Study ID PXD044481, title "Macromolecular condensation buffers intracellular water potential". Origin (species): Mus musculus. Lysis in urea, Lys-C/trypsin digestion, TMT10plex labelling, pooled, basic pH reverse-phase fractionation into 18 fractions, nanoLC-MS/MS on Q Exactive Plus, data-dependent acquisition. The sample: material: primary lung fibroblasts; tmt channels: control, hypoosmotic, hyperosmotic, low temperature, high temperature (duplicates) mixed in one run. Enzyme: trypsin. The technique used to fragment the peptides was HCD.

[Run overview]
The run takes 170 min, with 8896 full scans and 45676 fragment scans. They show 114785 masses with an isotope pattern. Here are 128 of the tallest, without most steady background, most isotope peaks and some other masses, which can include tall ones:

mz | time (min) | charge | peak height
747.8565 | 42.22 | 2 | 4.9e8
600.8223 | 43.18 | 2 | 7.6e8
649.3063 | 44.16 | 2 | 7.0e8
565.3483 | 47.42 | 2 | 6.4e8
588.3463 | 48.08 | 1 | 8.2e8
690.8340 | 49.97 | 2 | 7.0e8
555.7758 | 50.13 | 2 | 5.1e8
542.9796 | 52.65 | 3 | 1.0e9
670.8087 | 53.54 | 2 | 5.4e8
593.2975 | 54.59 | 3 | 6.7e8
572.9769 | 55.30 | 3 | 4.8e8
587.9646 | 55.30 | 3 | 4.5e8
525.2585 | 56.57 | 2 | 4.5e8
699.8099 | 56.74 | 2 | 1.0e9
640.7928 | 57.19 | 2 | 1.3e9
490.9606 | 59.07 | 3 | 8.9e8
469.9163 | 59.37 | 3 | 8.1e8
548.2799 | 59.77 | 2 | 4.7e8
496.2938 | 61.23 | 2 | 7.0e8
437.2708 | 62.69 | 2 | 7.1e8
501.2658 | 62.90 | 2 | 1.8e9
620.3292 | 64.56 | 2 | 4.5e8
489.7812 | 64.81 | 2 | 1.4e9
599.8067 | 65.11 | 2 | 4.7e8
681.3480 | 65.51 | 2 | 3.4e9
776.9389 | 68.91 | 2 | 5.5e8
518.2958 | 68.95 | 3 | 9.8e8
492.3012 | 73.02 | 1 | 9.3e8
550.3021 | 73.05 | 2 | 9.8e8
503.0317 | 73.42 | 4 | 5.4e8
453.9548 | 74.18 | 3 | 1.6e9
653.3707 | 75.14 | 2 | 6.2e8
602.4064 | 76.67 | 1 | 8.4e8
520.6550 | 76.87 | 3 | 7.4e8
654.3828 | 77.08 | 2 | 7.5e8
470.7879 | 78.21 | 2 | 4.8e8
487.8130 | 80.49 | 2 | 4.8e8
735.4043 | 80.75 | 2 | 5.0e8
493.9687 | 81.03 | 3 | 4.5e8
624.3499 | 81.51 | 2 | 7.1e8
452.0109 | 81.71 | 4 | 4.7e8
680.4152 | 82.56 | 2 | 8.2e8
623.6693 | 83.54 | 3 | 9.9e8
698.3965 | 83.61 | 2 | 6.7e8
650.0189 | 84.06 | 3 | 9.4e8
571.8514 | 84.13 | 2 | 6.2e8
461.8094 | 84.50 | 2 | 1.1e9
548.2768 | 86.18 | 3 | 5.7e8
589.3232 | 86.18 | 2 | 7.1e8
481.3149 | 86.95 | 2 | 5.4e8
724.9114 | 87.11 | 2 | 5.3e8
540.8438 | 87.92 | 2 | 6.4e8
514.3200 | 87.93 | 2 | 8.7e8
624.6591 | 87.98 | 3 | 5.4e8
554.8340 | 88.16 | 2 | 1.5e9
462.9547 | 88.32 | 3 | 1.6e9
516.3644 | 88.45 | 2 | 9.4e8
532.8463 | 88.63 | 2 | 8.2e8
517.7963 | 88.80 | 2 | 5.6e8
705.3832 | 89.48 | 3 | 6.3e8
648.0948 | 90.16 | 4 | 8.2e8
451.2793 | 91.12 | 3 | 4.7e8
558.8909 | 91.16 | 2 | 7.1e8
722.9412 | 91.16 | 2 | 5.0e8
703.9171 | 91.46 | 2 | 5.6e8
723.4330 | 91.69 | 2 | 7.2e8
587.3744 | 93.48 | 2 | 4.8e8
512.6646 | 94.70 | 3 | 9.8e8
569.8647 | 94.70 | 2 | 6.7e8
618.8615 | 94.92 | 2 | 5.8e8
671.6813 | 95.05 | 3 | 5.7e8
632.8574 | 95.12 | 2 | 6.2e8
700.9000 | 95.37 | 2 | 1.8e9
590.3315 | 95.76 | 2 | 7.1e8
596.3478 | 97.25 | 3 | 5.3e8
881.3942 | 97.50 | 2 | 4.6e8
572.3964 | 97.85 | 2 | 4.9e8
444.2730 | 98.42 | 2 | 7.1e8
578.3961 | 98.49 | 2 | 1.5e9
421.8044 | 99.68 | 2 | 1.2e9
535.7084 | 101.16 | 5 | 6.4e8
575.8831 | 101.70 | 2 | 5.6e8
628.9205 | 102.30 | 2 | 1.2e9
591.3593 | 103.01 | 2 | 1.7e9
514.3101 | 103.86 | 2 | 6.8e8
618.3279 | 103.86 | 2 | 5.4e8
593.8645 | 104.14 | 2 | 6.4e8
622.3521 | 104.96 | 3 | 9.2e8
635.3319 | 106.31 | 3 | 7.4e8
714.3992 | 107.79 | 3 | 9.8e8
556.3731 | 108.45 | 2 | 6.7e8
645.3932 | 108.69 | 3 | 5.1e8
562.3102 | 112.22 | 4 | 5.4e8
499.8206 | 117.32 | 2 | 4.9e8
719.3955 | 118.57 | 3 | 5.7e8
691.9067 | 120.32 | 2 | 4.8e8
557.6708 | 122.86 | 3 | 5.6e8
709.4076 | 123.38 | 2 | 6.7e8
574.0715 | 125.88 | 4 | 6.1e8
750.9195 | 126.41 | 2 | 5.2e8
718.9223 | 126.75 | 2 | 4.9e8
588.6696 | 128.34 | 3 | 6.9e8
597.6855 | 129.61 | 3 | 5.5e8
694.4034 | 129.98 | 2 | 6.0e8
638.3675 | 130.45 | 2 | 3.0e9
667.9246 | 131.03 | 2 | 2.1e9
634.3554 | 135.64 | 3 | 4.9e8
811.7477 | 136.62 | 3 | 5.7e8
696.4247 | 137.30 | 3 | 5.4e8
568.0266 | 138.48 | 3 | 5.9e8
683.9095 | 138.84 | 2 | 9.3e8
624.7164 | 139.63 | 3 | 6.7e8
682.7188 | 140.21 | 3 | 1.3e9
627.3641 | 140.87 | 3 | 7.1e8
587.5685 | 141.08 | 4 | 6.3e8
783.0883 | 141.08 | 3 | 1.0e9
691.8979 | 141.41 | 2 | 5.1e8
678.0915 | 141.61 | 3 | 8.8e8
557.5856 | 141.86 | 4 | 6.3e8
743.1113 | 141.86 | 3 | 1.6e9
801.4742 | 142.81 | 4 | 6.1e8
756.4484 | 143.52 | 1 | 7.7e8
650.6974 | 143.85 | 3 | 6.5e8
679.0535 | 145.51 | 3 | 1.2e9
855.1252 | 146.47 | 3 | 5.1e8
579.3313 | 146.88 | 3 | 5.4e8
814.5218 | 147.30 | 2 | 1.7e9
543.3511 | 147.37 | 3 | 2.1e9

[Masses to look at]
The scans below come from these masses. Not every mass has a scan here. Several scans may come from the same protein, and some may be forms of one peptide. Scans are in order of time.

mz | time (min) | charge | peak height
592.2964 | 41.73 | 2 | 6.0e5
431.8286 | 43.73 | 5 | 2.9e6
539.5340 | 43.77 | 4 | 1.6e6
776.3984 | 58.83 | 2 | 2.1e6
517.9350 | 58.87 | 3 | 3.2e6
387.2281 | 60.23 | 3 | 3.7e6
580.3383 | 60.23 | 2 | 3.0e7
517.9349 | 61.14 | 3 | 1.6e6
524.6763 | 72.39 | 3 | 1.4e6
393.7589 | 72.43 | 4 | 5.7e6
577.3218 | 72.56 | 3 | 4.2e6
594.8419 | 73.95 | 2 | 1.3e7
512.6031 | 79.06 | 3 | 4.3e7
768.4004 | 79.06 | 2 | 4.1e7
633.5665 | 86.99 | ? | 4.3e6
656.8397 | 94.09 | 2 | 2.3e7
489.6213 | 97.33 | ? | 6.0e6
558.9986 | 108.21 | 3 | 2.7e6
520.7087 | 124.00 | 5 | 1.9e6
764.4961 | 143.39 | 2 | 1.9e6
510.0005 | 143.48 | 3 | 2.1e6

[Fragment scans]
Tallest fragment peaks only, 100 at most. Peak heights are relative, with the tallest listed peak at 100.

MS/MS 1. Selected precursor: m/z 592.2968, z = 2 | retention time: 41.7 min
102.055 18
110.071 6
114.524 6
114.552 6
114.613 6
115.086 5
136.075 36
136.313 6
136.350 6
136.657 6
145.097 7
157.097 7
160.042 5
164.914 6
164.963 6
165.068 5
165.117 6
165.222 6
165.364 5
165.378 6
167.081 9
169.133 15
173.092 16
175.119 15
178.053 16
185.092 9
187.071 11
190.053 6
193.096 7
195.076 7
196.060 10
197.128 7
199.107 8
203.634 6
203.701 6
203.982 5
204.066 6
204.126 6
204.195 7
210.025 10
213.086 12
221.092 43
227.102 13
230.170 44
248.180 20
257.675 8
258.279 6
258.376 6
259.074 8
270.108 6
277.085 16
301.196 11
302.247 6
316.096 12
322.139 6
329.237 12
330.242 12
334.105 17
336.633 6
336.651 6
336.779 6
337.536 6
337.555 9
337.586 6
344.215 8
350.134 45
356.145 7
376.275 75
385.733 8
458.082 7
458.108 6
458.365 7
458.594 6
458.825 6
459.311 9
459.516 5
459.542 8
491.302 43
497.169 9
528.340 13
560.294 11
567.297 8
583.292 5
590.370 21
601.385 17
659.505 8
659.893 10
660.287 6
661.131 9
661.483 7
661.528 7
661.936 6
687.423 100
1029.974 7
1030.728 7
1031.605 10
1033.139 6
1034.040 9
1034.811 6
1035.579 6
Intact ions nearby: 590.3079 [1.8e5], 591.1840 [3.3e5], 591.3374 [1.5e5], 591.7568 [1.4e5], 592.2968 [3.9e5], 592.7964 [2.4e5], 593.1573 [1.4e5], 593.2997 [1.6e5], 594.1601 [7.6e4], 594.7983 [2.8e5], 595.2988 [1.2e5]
Fragment matches: 376.275 y1; 491.302 y2; 590.370 y3; 687.423 y4; 344.215 y4++; 221.092 b2; 350.134 b3; 497.169 b4; 193.096 a2; 322.139 a3; 560.294 prec-CH4SO++; 583.292 prec-H2O++; 316.096 int(GEM(ox)-H2O); 334.105 int(GEM(ox)); 102.055 immonium E; 136.075 immonium Y; 230.170 tag ion
Suggested sequence: YGEM(ox)PVDK(tmt)
ID confidence: 99%
From: Scaffold protein ILK (Ilk, O55222)

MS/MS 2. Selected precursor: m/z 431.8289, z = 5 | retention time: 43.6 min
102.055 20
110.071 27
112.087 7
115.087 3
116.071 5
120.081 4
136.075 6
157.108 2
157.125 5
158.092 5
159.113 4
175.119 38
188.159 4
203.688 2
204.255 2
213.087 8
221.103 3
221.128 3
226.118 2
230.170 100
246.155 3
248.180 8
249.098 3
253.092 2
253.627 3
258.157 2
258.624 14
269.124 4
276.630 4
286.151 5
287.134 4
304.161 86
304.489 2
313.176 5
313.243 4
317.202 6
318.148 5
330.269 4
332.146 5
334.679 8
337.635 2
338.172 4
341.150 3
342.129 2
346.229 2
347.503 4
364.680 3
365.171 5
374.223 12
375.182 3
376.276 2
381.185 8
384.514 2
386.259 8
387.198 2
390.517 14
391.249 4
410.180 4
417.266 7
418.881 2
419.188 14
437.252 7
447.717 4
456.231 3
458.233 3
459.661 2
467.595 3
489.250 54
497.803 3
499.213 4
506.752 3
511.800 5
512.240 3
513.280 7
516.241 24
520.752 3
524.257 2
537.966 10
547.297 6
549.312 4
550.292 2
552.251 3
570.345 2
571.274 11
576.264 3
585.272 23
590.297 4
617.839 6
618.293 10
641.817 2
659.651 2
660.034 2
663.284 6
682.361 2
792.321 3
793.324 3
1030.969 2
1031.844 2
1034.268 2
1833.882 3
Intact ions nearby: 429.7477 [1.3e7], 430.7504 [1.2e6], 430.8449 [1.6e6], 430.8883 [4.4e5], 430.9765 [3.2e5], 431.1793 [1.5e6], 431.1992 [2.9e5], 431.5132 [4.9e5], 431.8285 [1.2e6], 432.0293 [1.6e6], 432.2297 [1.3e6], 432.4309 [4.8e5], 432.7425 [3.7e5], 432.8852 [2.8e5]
Fragment matches: 175.119 y1; 304.161 y2; 419.188 y3; 516.241 y4; 258.624 y4++; 437.252 y5++; 467.595 y9+++; 513.280 y10+++; 317.202 b1; 374.223 b2; 489.250 b3; 618.293 b4; 456.231 b6++; 304.489 b6+++; 520.752 b7++; 347.503 b7+++; 585.272 b8++; 390.517 b8+++; 641.817 b9++; 547.297 b10+++; 157.108 y1-H2O; 158.092 y1-NH3; 286.151 y2-H2O; 287.134 y2-NH3; 499.213 y4-NH3; 549.312 y7-H2O++; 447.717 b6-NH3++; 512.240 b7-NH3++; 576.264 b8-H2O++; 346.229 a2; 590.297 a4; 213.087 int(PD); 342.129 int(PDE); 552.251 int(EHRE); 570.345 int(K(tmt)PD); 102.055 immonium E; 110.071 immonium H; 112.087 immonium R-NH3; 230.170 tag ion
Suggested sequence: (tmt)-SGDEHREELK(tmt)PDER
ID confidence: 99%
From: Semaphorin-3D (Sema3d, Q8BH34)

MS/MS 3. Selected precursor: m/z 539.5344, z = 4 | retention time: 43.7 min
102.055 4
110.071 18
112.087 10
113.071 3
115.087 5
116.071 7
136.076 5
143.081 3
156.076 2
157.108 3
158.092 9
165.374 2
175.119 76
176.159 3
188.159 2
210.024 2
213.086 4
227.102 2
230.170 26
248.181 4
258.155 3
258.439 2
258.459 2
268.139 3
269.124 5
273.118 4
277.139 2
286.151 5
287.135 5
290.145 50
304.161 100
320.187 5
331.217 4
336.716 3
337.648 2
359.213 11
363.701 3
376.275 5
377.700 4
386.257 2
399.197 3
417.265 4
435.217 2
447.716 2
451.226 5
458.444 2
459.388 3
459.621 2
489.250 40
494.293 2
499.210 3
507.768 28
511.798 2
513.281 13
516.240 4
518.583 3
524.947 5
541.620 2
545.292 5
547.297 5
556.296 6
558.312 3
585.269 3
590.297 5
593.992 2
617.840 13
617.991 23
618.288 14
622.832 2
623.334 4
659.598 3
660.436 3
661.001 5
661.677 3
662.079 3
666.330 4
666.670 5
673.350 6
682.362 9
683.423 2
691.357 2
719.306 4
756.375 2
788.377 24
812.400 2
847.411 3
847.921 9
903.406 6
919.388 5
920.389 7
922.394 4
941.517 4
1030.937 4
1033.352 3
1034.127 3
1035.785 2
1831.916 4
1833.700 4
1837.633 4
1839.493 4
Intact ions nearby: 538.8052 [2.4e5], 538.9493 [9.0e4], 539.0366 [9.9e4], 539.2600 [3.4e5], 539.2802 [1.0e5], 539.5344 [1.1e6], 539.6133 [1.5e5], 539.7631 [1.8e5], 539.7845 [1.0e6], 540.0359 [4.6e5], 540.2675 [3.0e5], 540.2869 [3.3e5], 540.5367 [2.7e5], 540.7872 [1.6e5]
Same neutral mass as scan 2, at another charge and at about the same time. The peaks in common include that scan's b3, b4, b8++, b10+++, y1, y2, y4 and y10+++.
Fragment matches: 175.119 y1; 304.161 y2; 516.240 y4; 558.312 y7++; 622.832 y8++; 513.281 y10+++; 556.296 y11+++; 489.250 b3; 618.288 b4; 585.269 b8++; 547.297 b10+++; 617.991 b12+++; 661.001 b13+++; 157.108 y1-H2O; 158.092 y1-NH3; 286.151 y2-H2O; 287.135 y2-NH3; 499.210 y4-NH3; 447.716 b6-NH3++; 590.297 a4; 213.086 int(PD); 683.423 int(LK(tmt)PD); 102.055 immonium E; 110.071 immonium H; 112.087 immonium R-NH3; 230.170 tag ion
Suggested sequence: (tmt)-SGDEHREELK(tmt)PDER
ID confidence: 98%
From: Semaphorin-3D (Sema3d, Q8BH34)

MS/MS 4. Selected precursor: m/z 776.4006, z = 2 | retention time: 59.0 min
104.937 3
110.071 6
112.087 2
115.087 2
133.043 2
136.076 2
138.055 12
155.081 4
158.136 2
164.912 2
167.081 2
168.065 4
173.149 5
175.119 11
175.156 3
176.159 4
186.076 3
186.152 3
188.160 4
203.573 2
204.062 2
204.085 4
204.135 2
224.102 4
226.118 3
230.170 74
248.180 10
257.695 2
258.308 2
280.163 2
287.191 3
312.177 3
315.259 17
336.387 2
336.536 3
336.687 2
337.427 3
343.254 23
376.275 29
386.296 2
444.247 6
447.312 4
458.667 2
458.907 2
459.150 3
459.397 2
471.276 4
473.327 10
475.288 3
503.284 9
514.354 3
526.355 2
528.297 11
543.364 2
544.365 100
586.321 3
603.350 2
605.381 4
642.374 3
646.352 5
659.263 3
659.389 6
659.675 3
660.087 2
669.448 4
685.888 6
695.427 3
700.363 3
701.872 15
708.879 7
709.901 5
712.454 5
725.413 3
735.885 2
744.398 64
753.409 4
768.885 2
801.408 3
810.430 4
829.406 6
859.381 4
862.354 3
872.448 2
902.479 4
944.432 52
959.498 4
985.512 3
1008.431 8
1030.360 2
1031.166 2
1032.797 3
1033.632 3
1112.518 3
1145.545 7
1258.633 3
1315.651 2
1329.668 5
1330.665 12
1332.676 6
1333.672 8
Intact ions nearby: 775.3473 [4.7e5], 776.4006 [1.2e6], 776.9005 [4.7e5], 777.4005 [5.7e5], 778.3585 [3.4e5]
Fragment matches: 376.275 y1; 447.312 y2; 544.365 y3; 659.389 y4; 902.479 y6; 343.254 b1; 503.284 b2; 1008.431 b6; 526.355 y3-H2O; 985.512 y7-CH4SO; 1145.545 y8-CH4SO; 586.321 b3-CH4SO; 700.363 b4-CH4SO; 829.406 b5-CH4SO; 944.432 b6-CH4SO; 1112.518 b8-CH4SO; 315.259 a1; 475.288 a2; 744.398 prec-CH4SO++; 133.043 immonium C(cam); 230.170 tag ion
Suggested sequence: (tmt)-IC(cam)M(ox)NEDPAK(tmt)
ID confidence: 99%
From: Scaffold protein ILK (Ilk, O55222)

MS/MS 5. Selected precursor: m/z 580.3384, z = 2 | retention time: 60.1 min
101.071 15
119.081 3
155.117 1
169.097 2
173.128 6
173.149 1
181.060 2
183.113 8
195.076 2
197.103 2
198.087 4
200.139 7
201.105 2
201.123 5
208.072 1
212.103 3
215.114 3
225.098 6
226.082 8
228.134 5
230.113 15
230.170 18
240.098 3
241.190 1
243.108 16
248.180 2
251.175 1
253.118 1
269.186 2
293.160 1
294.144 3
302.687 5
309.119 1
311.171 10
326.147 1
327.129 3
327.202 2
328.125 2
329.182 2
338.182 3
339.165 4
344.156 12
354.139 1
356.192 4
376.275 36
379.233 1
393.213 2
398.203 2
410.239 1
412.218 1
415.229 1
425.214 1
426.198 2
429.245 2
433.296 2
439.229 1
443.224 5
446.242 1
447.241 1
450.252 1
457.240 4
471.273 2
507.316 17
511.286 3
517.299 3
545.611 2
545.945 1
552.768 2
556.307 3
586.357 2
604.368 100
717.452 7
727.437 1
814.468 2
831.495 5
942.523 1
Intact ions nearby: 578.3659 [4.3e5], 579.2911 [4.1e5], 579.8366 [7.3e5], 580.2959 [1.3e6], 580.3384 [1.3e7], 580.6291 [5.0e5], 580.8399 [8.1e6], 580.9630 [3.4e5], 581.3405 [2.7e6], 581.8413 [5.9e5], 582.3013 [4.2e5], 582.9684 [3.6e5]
Fragment matches: 376.275 y1; 507.316 y2; 604.368 y3; 717.452 y4; 831.495 y5; 201.123 b2; 329.182 b3; 443.224 b4; 556.307 b5; 586.357 y3-H2O; 814.468 y5-NH3; 942.523 y6-NH3; 183.113 b2-H2O; 311.171 b3-H2O; 425.214 b4-H2O; 426.198 b4-NH3; 173.128 a2; 415.229 a4; 200.139 int(NL-CO); 212.103 int(TQ-H2O); 215.114 int(QN-CO); 228.134 int(NL); 230.113 int(TQ); 243.108 int(QN); 326.147 int(TQN-H2O); 344.156 int(TQN); 356.192 int(QNL); 457.240 int(TQNL); 101.071 immonium Q; 230.170 tag ion
Suggested sequence: VTQNLPMK(tmt)
ID confidence: 99%
From: Heterogeneous nuclear ribonucleoprotein U-like protein 2 (Hnrnpul2, Q00PI9)

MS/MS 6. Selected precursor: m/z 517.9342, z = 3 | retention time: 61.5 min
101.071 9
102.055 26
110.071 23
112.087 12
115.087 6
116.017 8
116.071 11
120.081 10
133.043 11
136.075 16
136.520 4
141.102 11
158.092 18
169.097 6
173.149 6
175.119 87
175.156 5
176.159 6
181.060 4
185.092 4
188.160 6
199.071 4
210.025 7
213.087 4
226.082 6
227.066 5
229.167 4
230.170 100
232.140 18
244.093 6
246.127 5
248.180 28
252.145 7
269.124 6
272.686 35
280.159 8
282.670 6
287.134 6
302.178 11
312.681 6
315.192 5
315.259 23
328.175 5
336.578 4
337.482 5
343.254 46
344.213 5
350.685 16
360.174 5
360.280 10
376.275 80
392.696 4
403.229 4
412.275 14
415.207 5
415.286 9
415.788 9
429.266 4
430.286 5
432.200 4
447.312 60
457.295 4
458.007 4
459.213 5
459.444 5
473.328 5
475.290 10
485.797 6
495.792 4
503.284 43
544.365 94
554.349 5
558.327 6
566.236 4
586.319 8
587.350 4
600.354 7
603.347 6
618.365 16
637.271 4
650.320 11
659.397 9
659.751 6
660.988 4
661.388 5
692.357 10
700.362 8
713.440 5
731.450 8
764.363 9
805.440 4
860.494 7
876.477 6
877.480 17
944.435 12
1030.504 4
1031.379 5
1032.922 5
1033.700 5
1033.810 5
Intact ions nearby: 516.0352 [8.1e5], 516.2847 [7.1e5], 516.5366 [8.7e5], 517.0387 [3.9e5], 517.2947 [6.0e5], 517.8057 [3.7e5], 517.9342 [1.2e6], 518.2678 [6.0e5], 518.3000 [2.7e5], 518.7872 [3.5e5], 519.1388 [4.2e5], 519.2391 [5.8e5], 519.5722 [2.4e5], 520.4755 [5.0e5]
Same neutral mass as scan 4, in a different charge state, but 3 min later. Recurring here: scan 4's b1, b2, y1, y2, y3 and y4.
Fragment matches: 376.275 y1; 447.312 y2; 544.365 y3; 272.686 y3++; 659.397 y4; 343.254 b1; 503.284 b2; 650.320 b3; 764.363 b4; 430.286 y2-NH3; 586.319 b3-CH4SO; 700.362 b4-CH4SO; 944.435 b6-CH4SO; 315.259 a1; 475.290 a2; 102.055 immonium E; 133.043 immonium C(cam); 230.170 tag ion
Suggested sequence: (tmt)-IC(cam)M(ox)NEDPAK(tmt)
ID confidence: 99%
From: Scaffold protein ILK (Ilk, O55222)

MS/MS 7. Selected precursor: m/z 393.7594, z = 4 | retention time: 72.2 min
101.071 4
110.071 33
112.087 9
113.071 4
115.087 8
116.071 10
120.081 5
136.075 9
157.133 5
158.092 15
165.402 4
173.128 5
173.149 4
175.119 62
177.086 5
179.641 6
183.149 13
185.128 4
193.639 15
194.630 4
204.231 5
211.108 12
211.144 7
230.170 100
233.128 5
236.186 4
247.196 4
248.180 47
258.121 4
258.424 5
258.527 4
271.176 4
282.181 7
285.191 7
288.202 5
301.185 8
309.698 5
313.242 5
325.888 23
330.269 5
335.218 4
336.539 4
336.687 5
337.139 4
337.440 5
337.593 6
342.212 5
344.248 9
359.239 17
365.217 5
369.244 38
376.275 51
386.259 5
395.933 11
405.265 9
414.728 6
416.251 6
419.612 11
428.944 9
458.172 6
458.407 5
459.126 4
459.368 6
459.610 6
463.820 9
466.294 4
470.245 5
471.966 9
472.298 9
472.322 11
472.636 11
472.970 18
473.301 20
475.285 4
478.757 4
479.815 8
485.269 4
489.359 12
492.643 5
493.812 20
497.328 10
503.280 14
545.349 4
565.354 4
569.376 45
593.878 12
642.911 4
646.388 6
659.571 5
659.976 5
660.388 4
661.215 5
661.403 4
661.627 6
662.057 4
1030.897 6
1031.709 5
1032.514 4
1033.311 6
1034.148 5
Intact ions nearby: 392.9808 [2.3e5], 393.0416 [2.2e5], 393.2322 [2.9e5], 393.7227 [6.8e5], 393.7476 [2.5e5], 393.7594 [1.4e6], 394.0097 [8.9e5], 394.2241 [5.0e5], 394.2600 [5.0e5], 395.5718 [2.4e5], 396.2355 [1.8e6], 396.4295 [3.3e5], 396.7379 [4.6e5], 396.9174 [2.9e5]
Fragment matches: 175.119 y1; 288.202 y2; 359.239 y3; 472.322 y4; 569.376 y5; 285.191 y5++; 463.820 y6++; 545.349 y7++; 593.878 y8++; 193.639 b1++; 646.388 b3; 335.218 b4+++; 405.265 b6+++; 642.911 b7++; 428.944 b7+++; 158.092 y1-NH3; 271.176 y2-NH3; 342.212 y3-NH3; 466.294 b2-NH3; 493.812 b4-NH3++; 282.181 int(PIA); 112.087 immonium R-NH3; 136.075 immonium Y; 230.170 tag ion
Suggested sequence: (tmt)-RPYK(tmt)PIALR
ID confidence: 99%
From: Metastasis-associated protein MTA1 (Mta1, Q8K4B0)

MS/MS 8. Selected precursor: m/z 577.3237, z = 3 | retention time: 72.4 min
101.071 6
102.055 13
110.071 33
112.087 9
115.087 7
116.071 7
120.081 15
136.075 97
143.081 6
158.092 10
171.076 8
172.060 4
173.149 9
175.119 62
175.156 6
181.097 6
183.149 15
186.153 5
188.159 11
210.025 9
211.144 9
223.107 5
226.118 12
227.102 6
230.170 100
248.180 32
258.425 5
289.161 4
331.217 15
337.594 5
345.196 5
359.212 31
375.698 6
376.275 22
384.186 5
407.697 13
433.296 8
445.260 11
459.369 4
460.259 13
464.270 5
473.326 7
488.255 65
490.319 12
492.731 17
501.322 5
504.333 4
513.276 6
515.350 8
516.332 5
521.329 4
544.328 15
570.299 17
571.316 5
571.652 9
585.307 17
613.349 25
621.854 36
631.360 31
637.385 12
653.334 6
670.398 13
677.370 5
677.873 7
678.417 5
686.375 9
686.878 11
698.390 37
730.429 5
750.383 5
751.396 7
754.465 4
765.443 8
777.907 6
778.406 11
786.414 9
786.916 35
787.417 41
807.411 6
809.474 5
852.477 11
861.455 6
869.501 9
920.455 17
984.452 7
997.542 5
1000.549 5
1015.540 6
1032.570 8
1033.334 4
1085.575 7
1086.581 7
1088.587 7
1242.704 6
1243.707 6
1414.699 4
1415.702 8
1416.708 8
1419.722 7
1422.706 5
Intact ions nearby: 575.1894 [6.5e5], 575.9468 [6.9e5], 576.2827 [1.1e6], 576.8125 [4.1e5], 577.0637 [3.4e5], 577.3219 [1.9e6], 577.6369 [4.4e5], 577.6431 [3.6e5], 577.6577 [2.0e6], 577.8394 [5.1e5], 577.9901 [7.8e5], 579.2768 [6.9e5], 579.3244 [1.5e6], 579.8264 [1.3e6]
Fragment matches: 175.119 y1; 869.501 y5; 1032.570 y6; 1242.704 y8; 621.854 y8++; 686.375 y9++; 359.212 b1; 488.255 b2; 585.307 b3; 698.390 b4; 861.455 b5; 158.092 y1-NH3; 515.350 y2-NH3; 678.417 y3-NH3; 765.443 y4-NH3; 852.477 y5-NH3; 1015.540 y6-NH3; 677.370 y9-H2O++; 331.217 a1; 460.259 a2; 670.398 a4; 571.316 prec-H2O+++; 102.055 immonium E; 112.087 immonium R-NH3; 136.075 immonium Y; 230.170 tag ion; 571.652 prec-H2O+++ isotope; 677.873 y9-H2O++ isotope; 686.878 y9++ isotope; 1243.707 y8 isotope
Suggested sequence: (tmt)-EEPLYSSYK(tmt)R
ID confidence: 95%
From: Anoctamin-10 (Ano10, Q8BH79)

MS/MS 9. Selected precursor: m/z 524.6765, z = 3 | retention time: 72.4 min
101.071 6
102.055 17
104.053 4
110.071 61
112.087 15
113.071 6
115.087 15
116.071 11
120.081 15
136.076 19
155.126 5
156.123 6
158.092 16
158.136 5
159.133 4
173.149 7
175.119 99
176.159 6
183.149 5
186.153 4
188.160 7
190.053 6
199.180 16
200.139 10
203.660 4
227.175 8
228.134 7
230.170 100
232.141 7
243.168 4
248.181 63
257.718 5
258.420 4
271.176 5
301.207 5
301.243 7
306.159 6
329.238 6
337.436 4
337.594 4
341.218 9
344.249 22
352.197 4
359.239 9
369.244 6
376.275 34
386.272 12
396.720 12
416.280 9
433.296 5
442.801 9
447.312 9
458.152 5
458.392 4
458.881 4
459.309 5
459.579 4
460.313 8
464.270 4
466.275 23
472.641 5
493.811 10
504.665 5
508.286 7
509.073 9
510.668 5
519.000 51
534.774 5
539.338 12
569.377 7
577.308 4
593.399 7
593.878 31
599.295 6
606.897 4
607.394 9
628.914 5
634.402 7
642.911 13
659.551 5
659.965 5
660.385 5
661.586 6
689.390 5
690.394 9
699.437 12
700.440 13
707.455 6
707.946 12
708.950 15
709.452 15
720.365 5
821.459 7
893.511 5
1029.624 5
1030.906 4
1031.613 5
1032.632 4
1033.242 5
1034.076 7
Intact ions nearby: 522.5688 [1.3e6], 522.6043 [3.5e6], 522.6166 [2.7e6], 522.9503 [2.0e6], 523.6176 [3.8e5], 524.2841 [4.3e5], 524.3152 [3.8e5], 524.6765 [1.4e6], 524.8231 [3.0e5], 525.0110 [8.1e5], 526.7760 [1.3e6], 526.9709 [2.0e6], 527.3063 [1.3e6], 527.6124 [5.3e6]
The same neutral mass as scan 7, at another charge and at about the same time. Shared peaks include that scan's b7++, y1, y3, y5 and y8++.
Fragment matches: 175.119 y1; 359.239 y3; 569.377 y5; 593.878 y8++; 386.272 b1; 607.394 b6++; 642.911 b7++; 158.092 y1-NH3; 271.176 y2-NH3; 493.811 b4-NH3++; 634.402 b7-NH3++; 519.000 prec-NH3+++; 112.087 immonium R-NH3; 136.076 immonium Y; 230.170 tag ion
Suggested sequence: (tmt)-RPYK(tmt)PIALR
ID confidence: 95%
From: Metastasis-associated protein MTA1 (Mta1, Q8K4B0)

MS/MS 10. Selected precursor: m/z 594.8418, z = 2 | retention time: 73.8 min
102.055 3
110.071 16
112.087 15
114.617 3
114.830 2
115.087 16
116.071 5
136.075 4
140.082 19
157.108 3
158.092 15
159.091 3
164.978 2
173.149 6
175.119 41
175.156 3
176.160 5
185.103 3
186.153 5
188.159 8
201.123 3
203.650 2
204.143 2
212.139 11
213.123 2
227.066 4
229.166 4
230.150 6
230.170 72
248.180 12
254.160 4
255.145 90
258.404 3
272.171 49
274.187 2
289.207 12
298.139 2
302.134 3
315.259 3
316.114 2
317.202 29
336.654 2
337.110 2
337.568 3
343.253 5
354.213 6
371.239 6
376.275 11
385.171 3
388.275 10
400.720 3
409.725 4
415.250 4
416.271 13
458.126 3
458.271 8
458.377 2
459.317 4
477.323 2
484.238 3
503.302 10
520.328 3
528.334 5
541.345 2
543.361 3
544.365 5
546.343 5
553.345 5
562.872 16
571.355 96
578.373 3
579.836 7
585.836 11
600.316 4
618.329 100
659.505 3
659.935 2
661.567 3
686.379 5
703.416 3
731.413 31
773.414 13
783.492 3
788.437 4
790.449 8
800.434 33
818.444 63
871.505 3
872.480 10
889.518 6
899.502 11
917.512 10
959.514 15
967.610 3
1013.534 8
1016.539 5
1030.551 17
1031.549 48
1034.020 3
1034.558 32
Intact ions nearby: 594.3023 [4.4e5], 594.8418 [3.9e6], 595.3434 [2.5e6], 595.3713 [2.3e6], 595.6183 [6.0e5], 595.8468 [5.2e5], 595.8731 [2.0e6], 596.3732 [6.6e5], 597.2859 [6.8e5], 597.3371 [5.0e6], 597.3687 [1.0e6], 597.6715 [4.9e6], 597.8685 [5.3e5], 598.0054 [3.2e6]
Fragment matches: 175.119 y1; 272.171 y2; 371.239 y3; 458.271 y4; 571.355 y5; 686.379 y6; 773.414 y7; 872.480 y8; 317.202 b1; 416.271 b2; 503.302 b3; 618.329 b4; 731.413 b5; 818.444 b6; 917.512 b7; 157.108 y1-H2O; 158.092 y1-NH3; 254.160 y2-H2O; 255.145 y2-NH3; 354.213 y3-NH3; 553.345 y5-H2O; 600.316 b4-H2O; 800.434 b6-H2O; 899.502 b7-H2O; 289.207 a1; 388.275 a2; 703.416 a5; 790.449 a6; 889.518 a7; 585.836 prec-H2O++; 201.123 int(LS); 302.134 int(VSD); 112.087 immonium R-NH3; 230.170 tag ion
Suggested sequence: (tmt)-SVSDLSVPR
ID confidence: 99%
From: Mitochondrial carnitine/acylcarnitine carrier protein (Slc25a20, Q9Z2Z6)

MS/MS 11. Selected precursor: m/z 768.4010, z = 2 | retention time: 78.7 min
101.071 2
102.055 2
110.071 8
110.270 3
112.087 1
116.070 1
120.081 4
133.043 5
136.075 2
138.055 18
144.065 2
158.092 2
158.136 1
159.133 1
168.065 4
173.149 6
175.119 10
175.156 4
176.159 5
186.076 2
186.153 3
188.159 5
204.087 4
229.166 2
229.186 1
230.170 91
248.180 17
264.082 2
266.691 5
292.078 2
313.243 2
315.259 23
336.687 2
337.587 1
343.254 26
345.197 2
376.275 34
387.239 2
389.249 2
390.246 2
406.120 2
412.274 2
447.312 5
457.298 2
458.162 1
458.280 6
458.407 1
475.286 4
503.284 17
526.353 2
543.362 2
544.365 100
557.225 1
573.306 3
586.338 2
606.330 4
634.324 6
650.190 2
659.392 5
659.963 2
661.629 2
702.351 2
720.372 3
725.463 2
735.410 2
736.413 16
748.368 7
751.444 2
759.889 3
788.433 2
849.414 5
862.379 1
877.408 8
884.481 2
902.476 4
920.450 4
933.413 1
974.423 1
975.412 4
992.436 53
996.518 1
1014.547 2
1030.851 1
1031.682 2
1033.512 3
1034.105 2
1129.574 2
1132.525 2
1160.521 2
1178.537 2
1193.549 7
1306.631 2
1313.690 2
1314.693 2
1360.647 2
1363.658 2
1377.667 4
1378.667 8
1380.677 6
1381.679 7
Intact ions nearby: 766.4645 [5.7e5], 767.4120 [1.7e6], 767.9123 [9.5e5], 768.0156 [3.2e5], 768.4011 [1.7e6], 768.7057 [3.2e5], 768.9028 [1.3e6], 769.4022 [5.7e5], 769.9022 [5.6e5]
Compared with scan 6, the neutral mass is about 15.99 Da lighter. The peaks in common include that scan's b1, b2, y1, y2, y3 and y4. Moved by the same mass: scan 6's b3 to 634.324, b4 to 748.368.
Fragment matches: 376.275 y1; 447.312 y2; 544.365 y3; 659.392 y4; 788.433 y5; 902.476 y6; 1033.512 y7; 1193.549 y8; 343.254 b1; 503.284 b2; 634.324 b3; 748.368 b4; 877.408 b5; 992.436 b6; 1160.521 b8; 526.353 y3-H2O; 974.423 b6-H2O; 975.412 b6-NH3; 315.259 a1; 475.286 a2; 606.330 a3; 720.372 a4; 849.414 a5; 1132.525 a8; 759.889 prec-NH3++; 264.082 int(C(cam)M-CO); 292.078 int(C(cam)M); 406.120 int(C(cam)MN); 102.055 immonium E; 133.043 immonium C(cam); 230.170 tag ion
Suggested sequence: (tmt)-IC(cam)MNEDPAK(tmt)
ID confidence: 99%
From: Scaffold protein ILK (Ilk, O55222)

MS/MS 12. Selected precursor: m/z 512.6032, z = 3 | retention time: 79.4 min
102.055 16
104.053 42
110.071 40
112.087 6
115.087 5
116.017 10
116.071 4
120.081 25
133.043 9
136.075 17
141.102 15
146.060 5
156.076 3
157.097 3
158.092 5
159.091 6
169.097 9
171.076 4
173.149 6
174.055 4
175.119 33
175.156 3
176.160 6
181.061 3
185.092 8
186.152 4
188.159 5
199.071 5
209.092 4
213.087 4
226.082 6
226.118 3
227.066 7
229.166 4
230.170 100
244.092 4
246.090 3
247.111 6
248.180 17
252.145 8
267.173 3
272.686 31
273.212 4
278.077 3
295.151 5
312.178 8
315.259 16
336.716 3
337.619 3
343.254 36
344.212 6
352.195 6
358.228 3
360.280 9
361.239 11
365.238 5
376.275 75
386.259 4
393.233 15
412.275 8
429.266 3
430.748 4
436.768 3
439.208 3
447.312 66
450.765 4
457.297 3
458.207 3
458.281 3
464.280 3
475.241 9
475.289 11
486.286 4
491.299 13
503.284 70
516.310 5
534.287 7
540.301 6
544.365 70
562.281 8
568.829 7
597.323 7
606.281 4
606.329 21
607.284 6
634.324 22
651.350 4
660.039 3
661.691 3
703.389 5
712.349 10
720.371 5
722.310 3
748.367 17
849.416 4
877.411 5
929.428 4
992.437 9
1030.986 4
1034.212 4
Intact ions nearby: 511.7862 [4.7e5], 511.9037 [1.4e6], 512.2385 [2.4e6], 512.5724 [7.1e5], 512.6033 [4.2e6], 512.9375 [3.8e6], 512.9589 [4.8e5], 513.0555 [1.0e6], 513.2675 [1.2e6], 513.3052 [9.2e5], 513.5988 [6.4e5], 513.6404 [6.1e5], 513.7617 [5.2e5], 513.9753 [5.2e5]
Same neutral mass as scan 11, in a different charge state. Recurring here: that scan's b2, b3, b4, b5, b6, y1, y2 and y3.
Fragment matches: 376.275 y1; 447.312 y2; 544.365 y3; 272.686 y3++; 343.254 b1; 503.284 b2; 634.324 b3; 748.367 b4; 877.411 b5; 992.437 b6; 315.259 a1; 475.289 a2; 606.329 a3; 720.371 a4; 849.416 a5; 141.102 int(PA-CO); 169.097 int(PA); 185.092 int(DP-CO); 213.087 int(DP); 226.082 int(NE-H2O); 244.092 int(NE); 246.090 int(MN); 102.055 immonium E; 104.053 immonium M; 133.043 immonium C(cam); 230.170 tag ion
Suggested sequence: (tmt)-IC(cam)MNEDPAK(tmt)
ID confidence: 99%
From: Scaffold protein ILK (Ilk, O55222)

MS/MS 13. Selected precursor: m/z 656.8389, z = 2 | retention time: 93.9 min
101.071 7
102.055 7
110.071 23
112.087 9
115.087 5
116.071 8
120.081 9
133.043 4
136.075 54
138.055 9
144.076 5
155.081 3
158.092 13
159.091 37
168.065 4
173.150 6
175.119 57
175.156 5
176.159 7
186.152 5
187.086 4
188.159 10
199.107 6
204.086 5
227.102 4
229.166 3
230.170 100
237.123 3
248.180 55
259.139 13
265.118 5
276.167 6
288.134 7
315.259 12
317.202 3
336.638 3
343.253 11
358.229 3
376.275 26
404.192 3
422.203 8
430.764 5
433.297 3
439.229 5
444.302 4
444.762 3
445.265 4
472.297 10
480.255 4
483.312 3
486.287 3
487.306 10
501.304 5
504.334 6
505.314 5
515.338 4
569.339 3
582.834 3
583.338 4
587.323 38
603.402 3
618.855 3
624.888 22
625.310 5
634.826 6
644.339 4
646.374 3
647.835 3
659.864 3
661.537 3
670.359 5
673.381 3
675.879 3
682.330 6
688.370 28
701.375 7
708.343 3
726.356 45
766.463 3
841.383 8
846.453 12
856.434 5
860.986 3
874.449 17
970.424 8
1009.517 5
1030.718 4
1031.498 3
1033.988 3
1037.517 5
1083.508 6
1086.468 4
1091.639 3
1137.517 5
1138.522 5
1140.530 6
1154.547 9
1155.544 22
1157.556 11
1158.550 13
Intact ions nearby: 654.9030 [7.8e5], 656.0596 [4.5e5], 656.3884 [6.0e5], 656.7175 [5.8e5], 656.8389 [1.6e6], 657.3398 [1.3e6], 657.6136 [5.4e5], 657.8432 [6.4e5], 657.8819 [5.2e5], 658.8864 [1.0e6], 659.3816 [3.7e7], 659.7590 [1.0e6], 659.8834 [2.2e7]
Fragment matches: 175.119 y1; 276.167 y2; 439.229 y3; 625.310 y4; 726.356 y5; 841.383 y6; 970.424 y7; 343.253 b1; 472.297 b2; 587.323 b3; 688.370 b4; 874.449 b5; 1037.517 b6; 158.092 y1-NH3; 259.139 y2-NH3; 422.203 y3-NH3; 708.343 y5-H2O; 670.359 b4-H2O; 856.434 b5-H2O; 315.259 a1; 444.302 a2; 846.453 a5; 1009.517 a6; 647.835 prec-H2O++; 237.123 int(YT-CO); 265.118 int(YT); 288.134 int(TW); 102.055 immonium E; 112.087 immonium R-NH3; 136.075 immonium Y; 159.091 immonium W; 230.170 tag ion
Suggested sequence: (tmt)-LEDTWYTR
ID confidence: 99%
From: Anoctamin-10 (Ano10, Q8BH79)

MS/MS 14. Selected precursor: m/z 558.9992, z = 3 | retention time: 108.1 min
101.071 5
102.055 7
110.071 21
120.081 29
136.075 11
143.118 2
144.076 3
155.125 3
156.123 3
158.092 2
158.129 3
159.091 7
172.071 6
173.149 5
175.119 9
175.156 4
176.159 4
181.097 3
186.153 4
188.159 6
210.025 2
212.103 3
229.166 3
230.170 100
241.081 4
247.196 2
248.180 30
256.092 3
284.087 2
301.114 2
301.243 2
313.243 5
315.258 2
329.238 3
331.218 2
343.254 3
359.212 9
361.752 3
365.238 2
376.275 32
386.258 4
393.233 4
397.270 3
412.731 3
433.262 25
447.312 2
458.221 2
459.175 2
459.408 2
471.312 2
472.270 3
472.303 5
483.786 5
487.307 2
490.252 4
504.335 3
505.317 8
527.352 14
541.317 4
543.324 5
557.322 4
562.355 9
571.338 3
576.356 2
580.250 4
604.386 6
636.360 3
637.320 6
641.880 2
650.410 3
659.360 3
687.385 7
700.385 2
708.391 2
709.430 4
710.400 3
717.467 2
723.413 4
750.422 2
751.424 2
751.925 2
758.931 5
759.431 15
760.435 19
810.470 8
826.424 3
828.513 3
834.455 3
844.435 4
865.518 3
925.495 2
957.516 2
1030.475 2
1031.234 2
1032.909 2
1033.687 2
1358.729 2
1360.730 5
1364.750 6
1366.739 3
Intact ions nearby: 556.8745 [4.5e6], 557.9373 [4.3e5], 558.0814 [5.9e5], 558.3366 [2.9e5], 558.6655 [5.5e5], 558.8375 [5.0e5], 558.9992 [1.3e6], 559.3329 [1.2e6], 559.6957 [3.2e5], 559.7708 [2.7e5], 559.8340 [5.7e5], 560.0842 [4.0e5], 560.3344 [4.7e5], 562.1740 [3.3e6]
Fragment matches: 376.275 y1; 562.355 y2; 810.470 y4; 925.495 y5; 641.880 y6++; 393.233 b1; 865.518 b3; 433.262 b3++; 483.786 b4++; 557.322 b5++; 365.238 a1; 120.081 immonium F; 136.075 immonium Y; 159.091 immonium W; 230.170 tag ion
Suggested sequence: (tmt)-YK(tmt)DTFWK(tmt)
ID confidence: 99%
From: Scaffold protein ILK (Ilk, O55222)

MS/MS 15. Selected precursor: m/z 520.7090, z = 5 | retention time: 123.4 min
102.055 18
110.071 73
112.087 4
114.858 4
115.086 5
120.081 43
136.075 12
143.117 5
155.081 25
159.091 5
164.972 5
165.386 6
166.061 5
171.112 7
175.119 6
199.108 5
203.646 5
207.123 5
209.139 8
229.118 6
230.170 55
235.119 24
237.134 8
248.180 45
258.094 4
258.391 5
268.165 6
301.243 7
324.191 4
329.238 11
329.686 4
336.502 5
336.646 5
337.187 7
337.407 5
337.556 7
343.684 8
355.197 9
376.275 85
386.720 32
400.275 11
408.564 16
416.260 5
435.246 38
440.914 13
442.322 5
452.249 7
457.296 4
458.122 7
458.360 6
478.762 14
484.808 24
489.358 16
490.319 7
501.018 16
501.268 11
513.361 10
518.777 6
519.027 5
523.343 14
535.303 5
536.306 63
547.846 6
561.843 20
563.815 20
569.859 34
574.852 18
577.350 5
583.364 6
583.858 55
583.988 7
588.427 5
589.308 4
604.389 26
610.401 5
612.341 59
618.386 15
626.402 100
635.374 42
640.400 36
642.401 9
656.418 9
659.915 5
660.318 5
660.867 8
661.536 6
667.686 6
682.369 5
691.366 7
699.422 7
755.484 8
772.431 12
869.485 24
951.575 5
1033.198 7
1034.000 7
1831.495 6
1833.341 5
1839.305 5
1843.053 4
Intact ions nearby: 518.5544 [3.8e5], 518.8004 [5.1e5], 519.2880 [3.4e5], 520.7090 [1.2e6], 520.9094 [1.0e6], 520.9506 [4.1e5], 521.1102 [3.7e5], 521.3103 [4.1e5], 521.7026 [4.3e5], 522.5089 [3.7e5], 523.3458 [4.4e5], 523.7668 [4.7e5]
Fragment matches: 376.275 y1; 536.306 y2; 635.374 y3; 772.431 y4; 386.720 y4++; 869.485 y5; 435.246 y5++; 478.762 y6++; 535.303 y7++; 563.815 y8++; 612.341 y9++; 408.564 y9+++; 660.867 y10++; 440.914 y10+++; 329.238 b1; 400.275 b2; 513.361 b3; 642.401 b4; 699.422 b5; 484.808 b7++; 583.858 b9++; 640.400 b10++; 951.575 b7-NH3; 574.852 b9-H2O++; 301.243 a1; 143.117 int(GL-CO); 155.081 int(PG); 171.112 int(GL); 199.108 int(PT); 207.123 int(PH-CO); 209.139 int(HV-CO); 235.119 int(PH); 237.134 int(HV); 268.165 int(PGI); 355.197 int(PGIS); 452.249 int(PPGIS); 589.308 int(PGISPH); 102.055 immonium E; 110.071 immonium H; 112.087 immonium R-NH3; 230.170 tag ion
Suggested sequence: (tmt)-VALEGLRPTIPPGISPHVC(cam)K(tmt)
ID confidence: 99%
From: Scaffold protein ILK (Ilk, O55222)

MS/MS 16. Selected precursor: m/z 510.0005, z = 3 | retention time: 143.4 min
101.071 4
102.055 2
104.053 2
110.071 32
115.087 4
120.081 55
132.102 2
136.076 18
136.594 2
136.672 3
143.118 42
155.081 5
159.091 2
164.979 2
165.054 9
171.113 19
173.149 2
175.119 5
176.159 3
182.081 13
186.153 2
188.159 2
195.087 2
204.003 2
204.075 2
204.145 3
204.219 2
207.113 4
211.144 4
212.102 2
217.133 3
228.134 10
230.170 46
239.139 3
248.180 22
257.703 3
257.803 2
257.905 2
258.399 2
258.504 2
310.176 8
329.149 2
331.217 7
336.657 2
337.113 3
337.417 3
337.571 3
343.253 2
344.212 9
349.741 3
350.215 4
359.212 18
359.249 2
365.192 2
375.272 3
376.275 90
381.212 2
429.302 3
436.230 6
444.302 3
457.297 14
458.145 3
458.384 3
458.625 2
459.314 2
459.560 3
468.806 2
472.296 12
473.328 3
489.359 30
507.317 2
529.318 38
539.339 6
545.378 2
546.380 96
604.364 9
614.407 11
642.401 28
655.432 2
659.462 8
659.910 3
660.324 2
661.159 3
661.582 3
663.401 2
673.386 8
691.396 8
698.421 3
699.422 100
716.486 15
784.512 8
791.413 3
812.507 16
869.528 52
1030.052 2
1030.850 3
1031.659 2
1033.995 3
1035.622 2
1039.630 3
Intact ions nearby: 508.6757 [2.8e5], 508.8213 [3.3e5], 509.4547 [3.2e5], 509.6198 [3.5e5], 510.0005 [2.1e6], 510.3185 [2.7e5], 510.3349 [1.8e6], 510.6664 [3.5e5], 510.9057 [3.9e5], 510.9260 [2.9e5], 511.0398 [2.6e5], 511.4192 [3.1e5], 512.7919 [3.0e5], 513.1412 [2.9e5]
Fragment matches: 376.275 y1; 489.359 y2; 546.380 y3; 659.462 y4; 716.486 y5; 359.212 b1; 472.296 b2; 529.318 b3; 642.401 b4; 699.422 b5; 812.507 b6; 869.528 b7; 1039.630 b9; 359.249 y1-NH3; 331.217 a1; 444.302 a2; 614.407 a4; 784.512 a6; 143.118 int(LG-CO); 171.113 int(LG); 228.134 int(GLG); 102.055 immonium E; 230.170 tag ion
Suggested sequence: (tmt)-ELGLGLGLGLK(tmt)
ID confidence: 99%
From: RNA-binding protein 42 (Rbm42, Q91V81)

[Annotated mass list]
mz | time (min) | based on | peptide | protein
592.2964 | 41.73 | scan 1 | YGEM(ox)PVDK(tmt) | Ilk
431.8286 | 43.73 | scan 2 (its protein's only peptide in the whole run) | (tmt)-SGDEHREELK(tmt)PDER | Sema3d (rests on one peptide)
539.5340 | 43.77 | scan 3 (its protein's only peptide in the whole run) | (tmt)-SGDEHREELK(tmt)PDER | Sema3d (rests on one peptide)
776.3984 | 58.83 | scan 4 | (tmt)-IC(cam)M(ox)NEDPAK(tmt) | Ilk
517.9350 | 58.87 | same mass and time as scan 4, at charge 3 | (tmt)-IC(cam)M(ox)NEDPAK(tmt) | Ilk
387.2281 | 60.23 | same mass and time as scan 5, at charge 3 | VTQNLPMK(tmt) | Hnrnpul2
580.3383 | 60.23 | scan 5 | VTQNLPMK(tmt) | Hnrnpul2
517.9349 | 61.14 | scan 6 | (tmt)-IC(cam)M(ox)NEDPAK(tmt) | Ilk
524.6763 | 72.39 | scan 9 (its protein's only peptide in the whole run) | (tmt)-RPYK(tmt)PIALR | Mta1 (rests on one peptide)
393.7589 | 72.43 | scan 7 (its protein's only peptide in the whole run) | (tmt)-RPYK(tmt)PIALR | Mta1 (rests on one peptide)
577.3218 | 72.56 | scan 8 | (tmt)-EEPLYSSYK(tmt)R | Ano10
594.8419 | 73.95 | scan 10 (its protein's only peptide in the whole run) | (tmt)-SVSDLSVPR | Slc25a20 (rests on one peptide)
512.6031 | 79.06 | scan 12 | (tmt)-IC(cam)MNEDPAK(tmt) | Ilk
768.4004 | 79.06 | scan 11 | (tmt)-IC(cam)MNEDPAK(tmt) | Ilk
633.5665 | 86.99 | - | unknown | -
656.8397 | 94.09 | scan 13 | (tmt)-LEDTWYTR | Ano10
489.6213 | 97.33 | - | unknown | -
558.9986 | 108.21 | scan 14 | (tmt)-YK(tmt)DTFWK(tmt) | Ilk
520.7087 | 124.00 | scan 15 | (tmt)-VALEGLRPTIPPGISPHVC(cam)K(tmt) | Ilk
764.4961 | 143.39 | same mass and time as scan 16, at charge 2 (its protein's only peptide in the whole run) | (tmt)-ELGLGLGLGLK(tmt) | Rbm42 (rests on one peptide)
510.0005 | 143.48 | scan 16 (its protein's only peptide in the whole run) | (tmt)-ELGLGLGLGLK(tmt) | Rbm42 (rests on one peptide)

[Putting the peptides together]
- Scans 1, 4, 6, 11, 12, 14 and 15: 4 peptides of Scaffold protein ILK (Ilk, O55222). These scans cover residues 132-139, 164-170, 404-423 and 427-435 of its 452 residues.
- Scans 8 and 13: 2 peptides of Anoctamin-10 (Ano10, Q8BH79). These scans cover residues 182-189 and 301-310 of its 659 residues.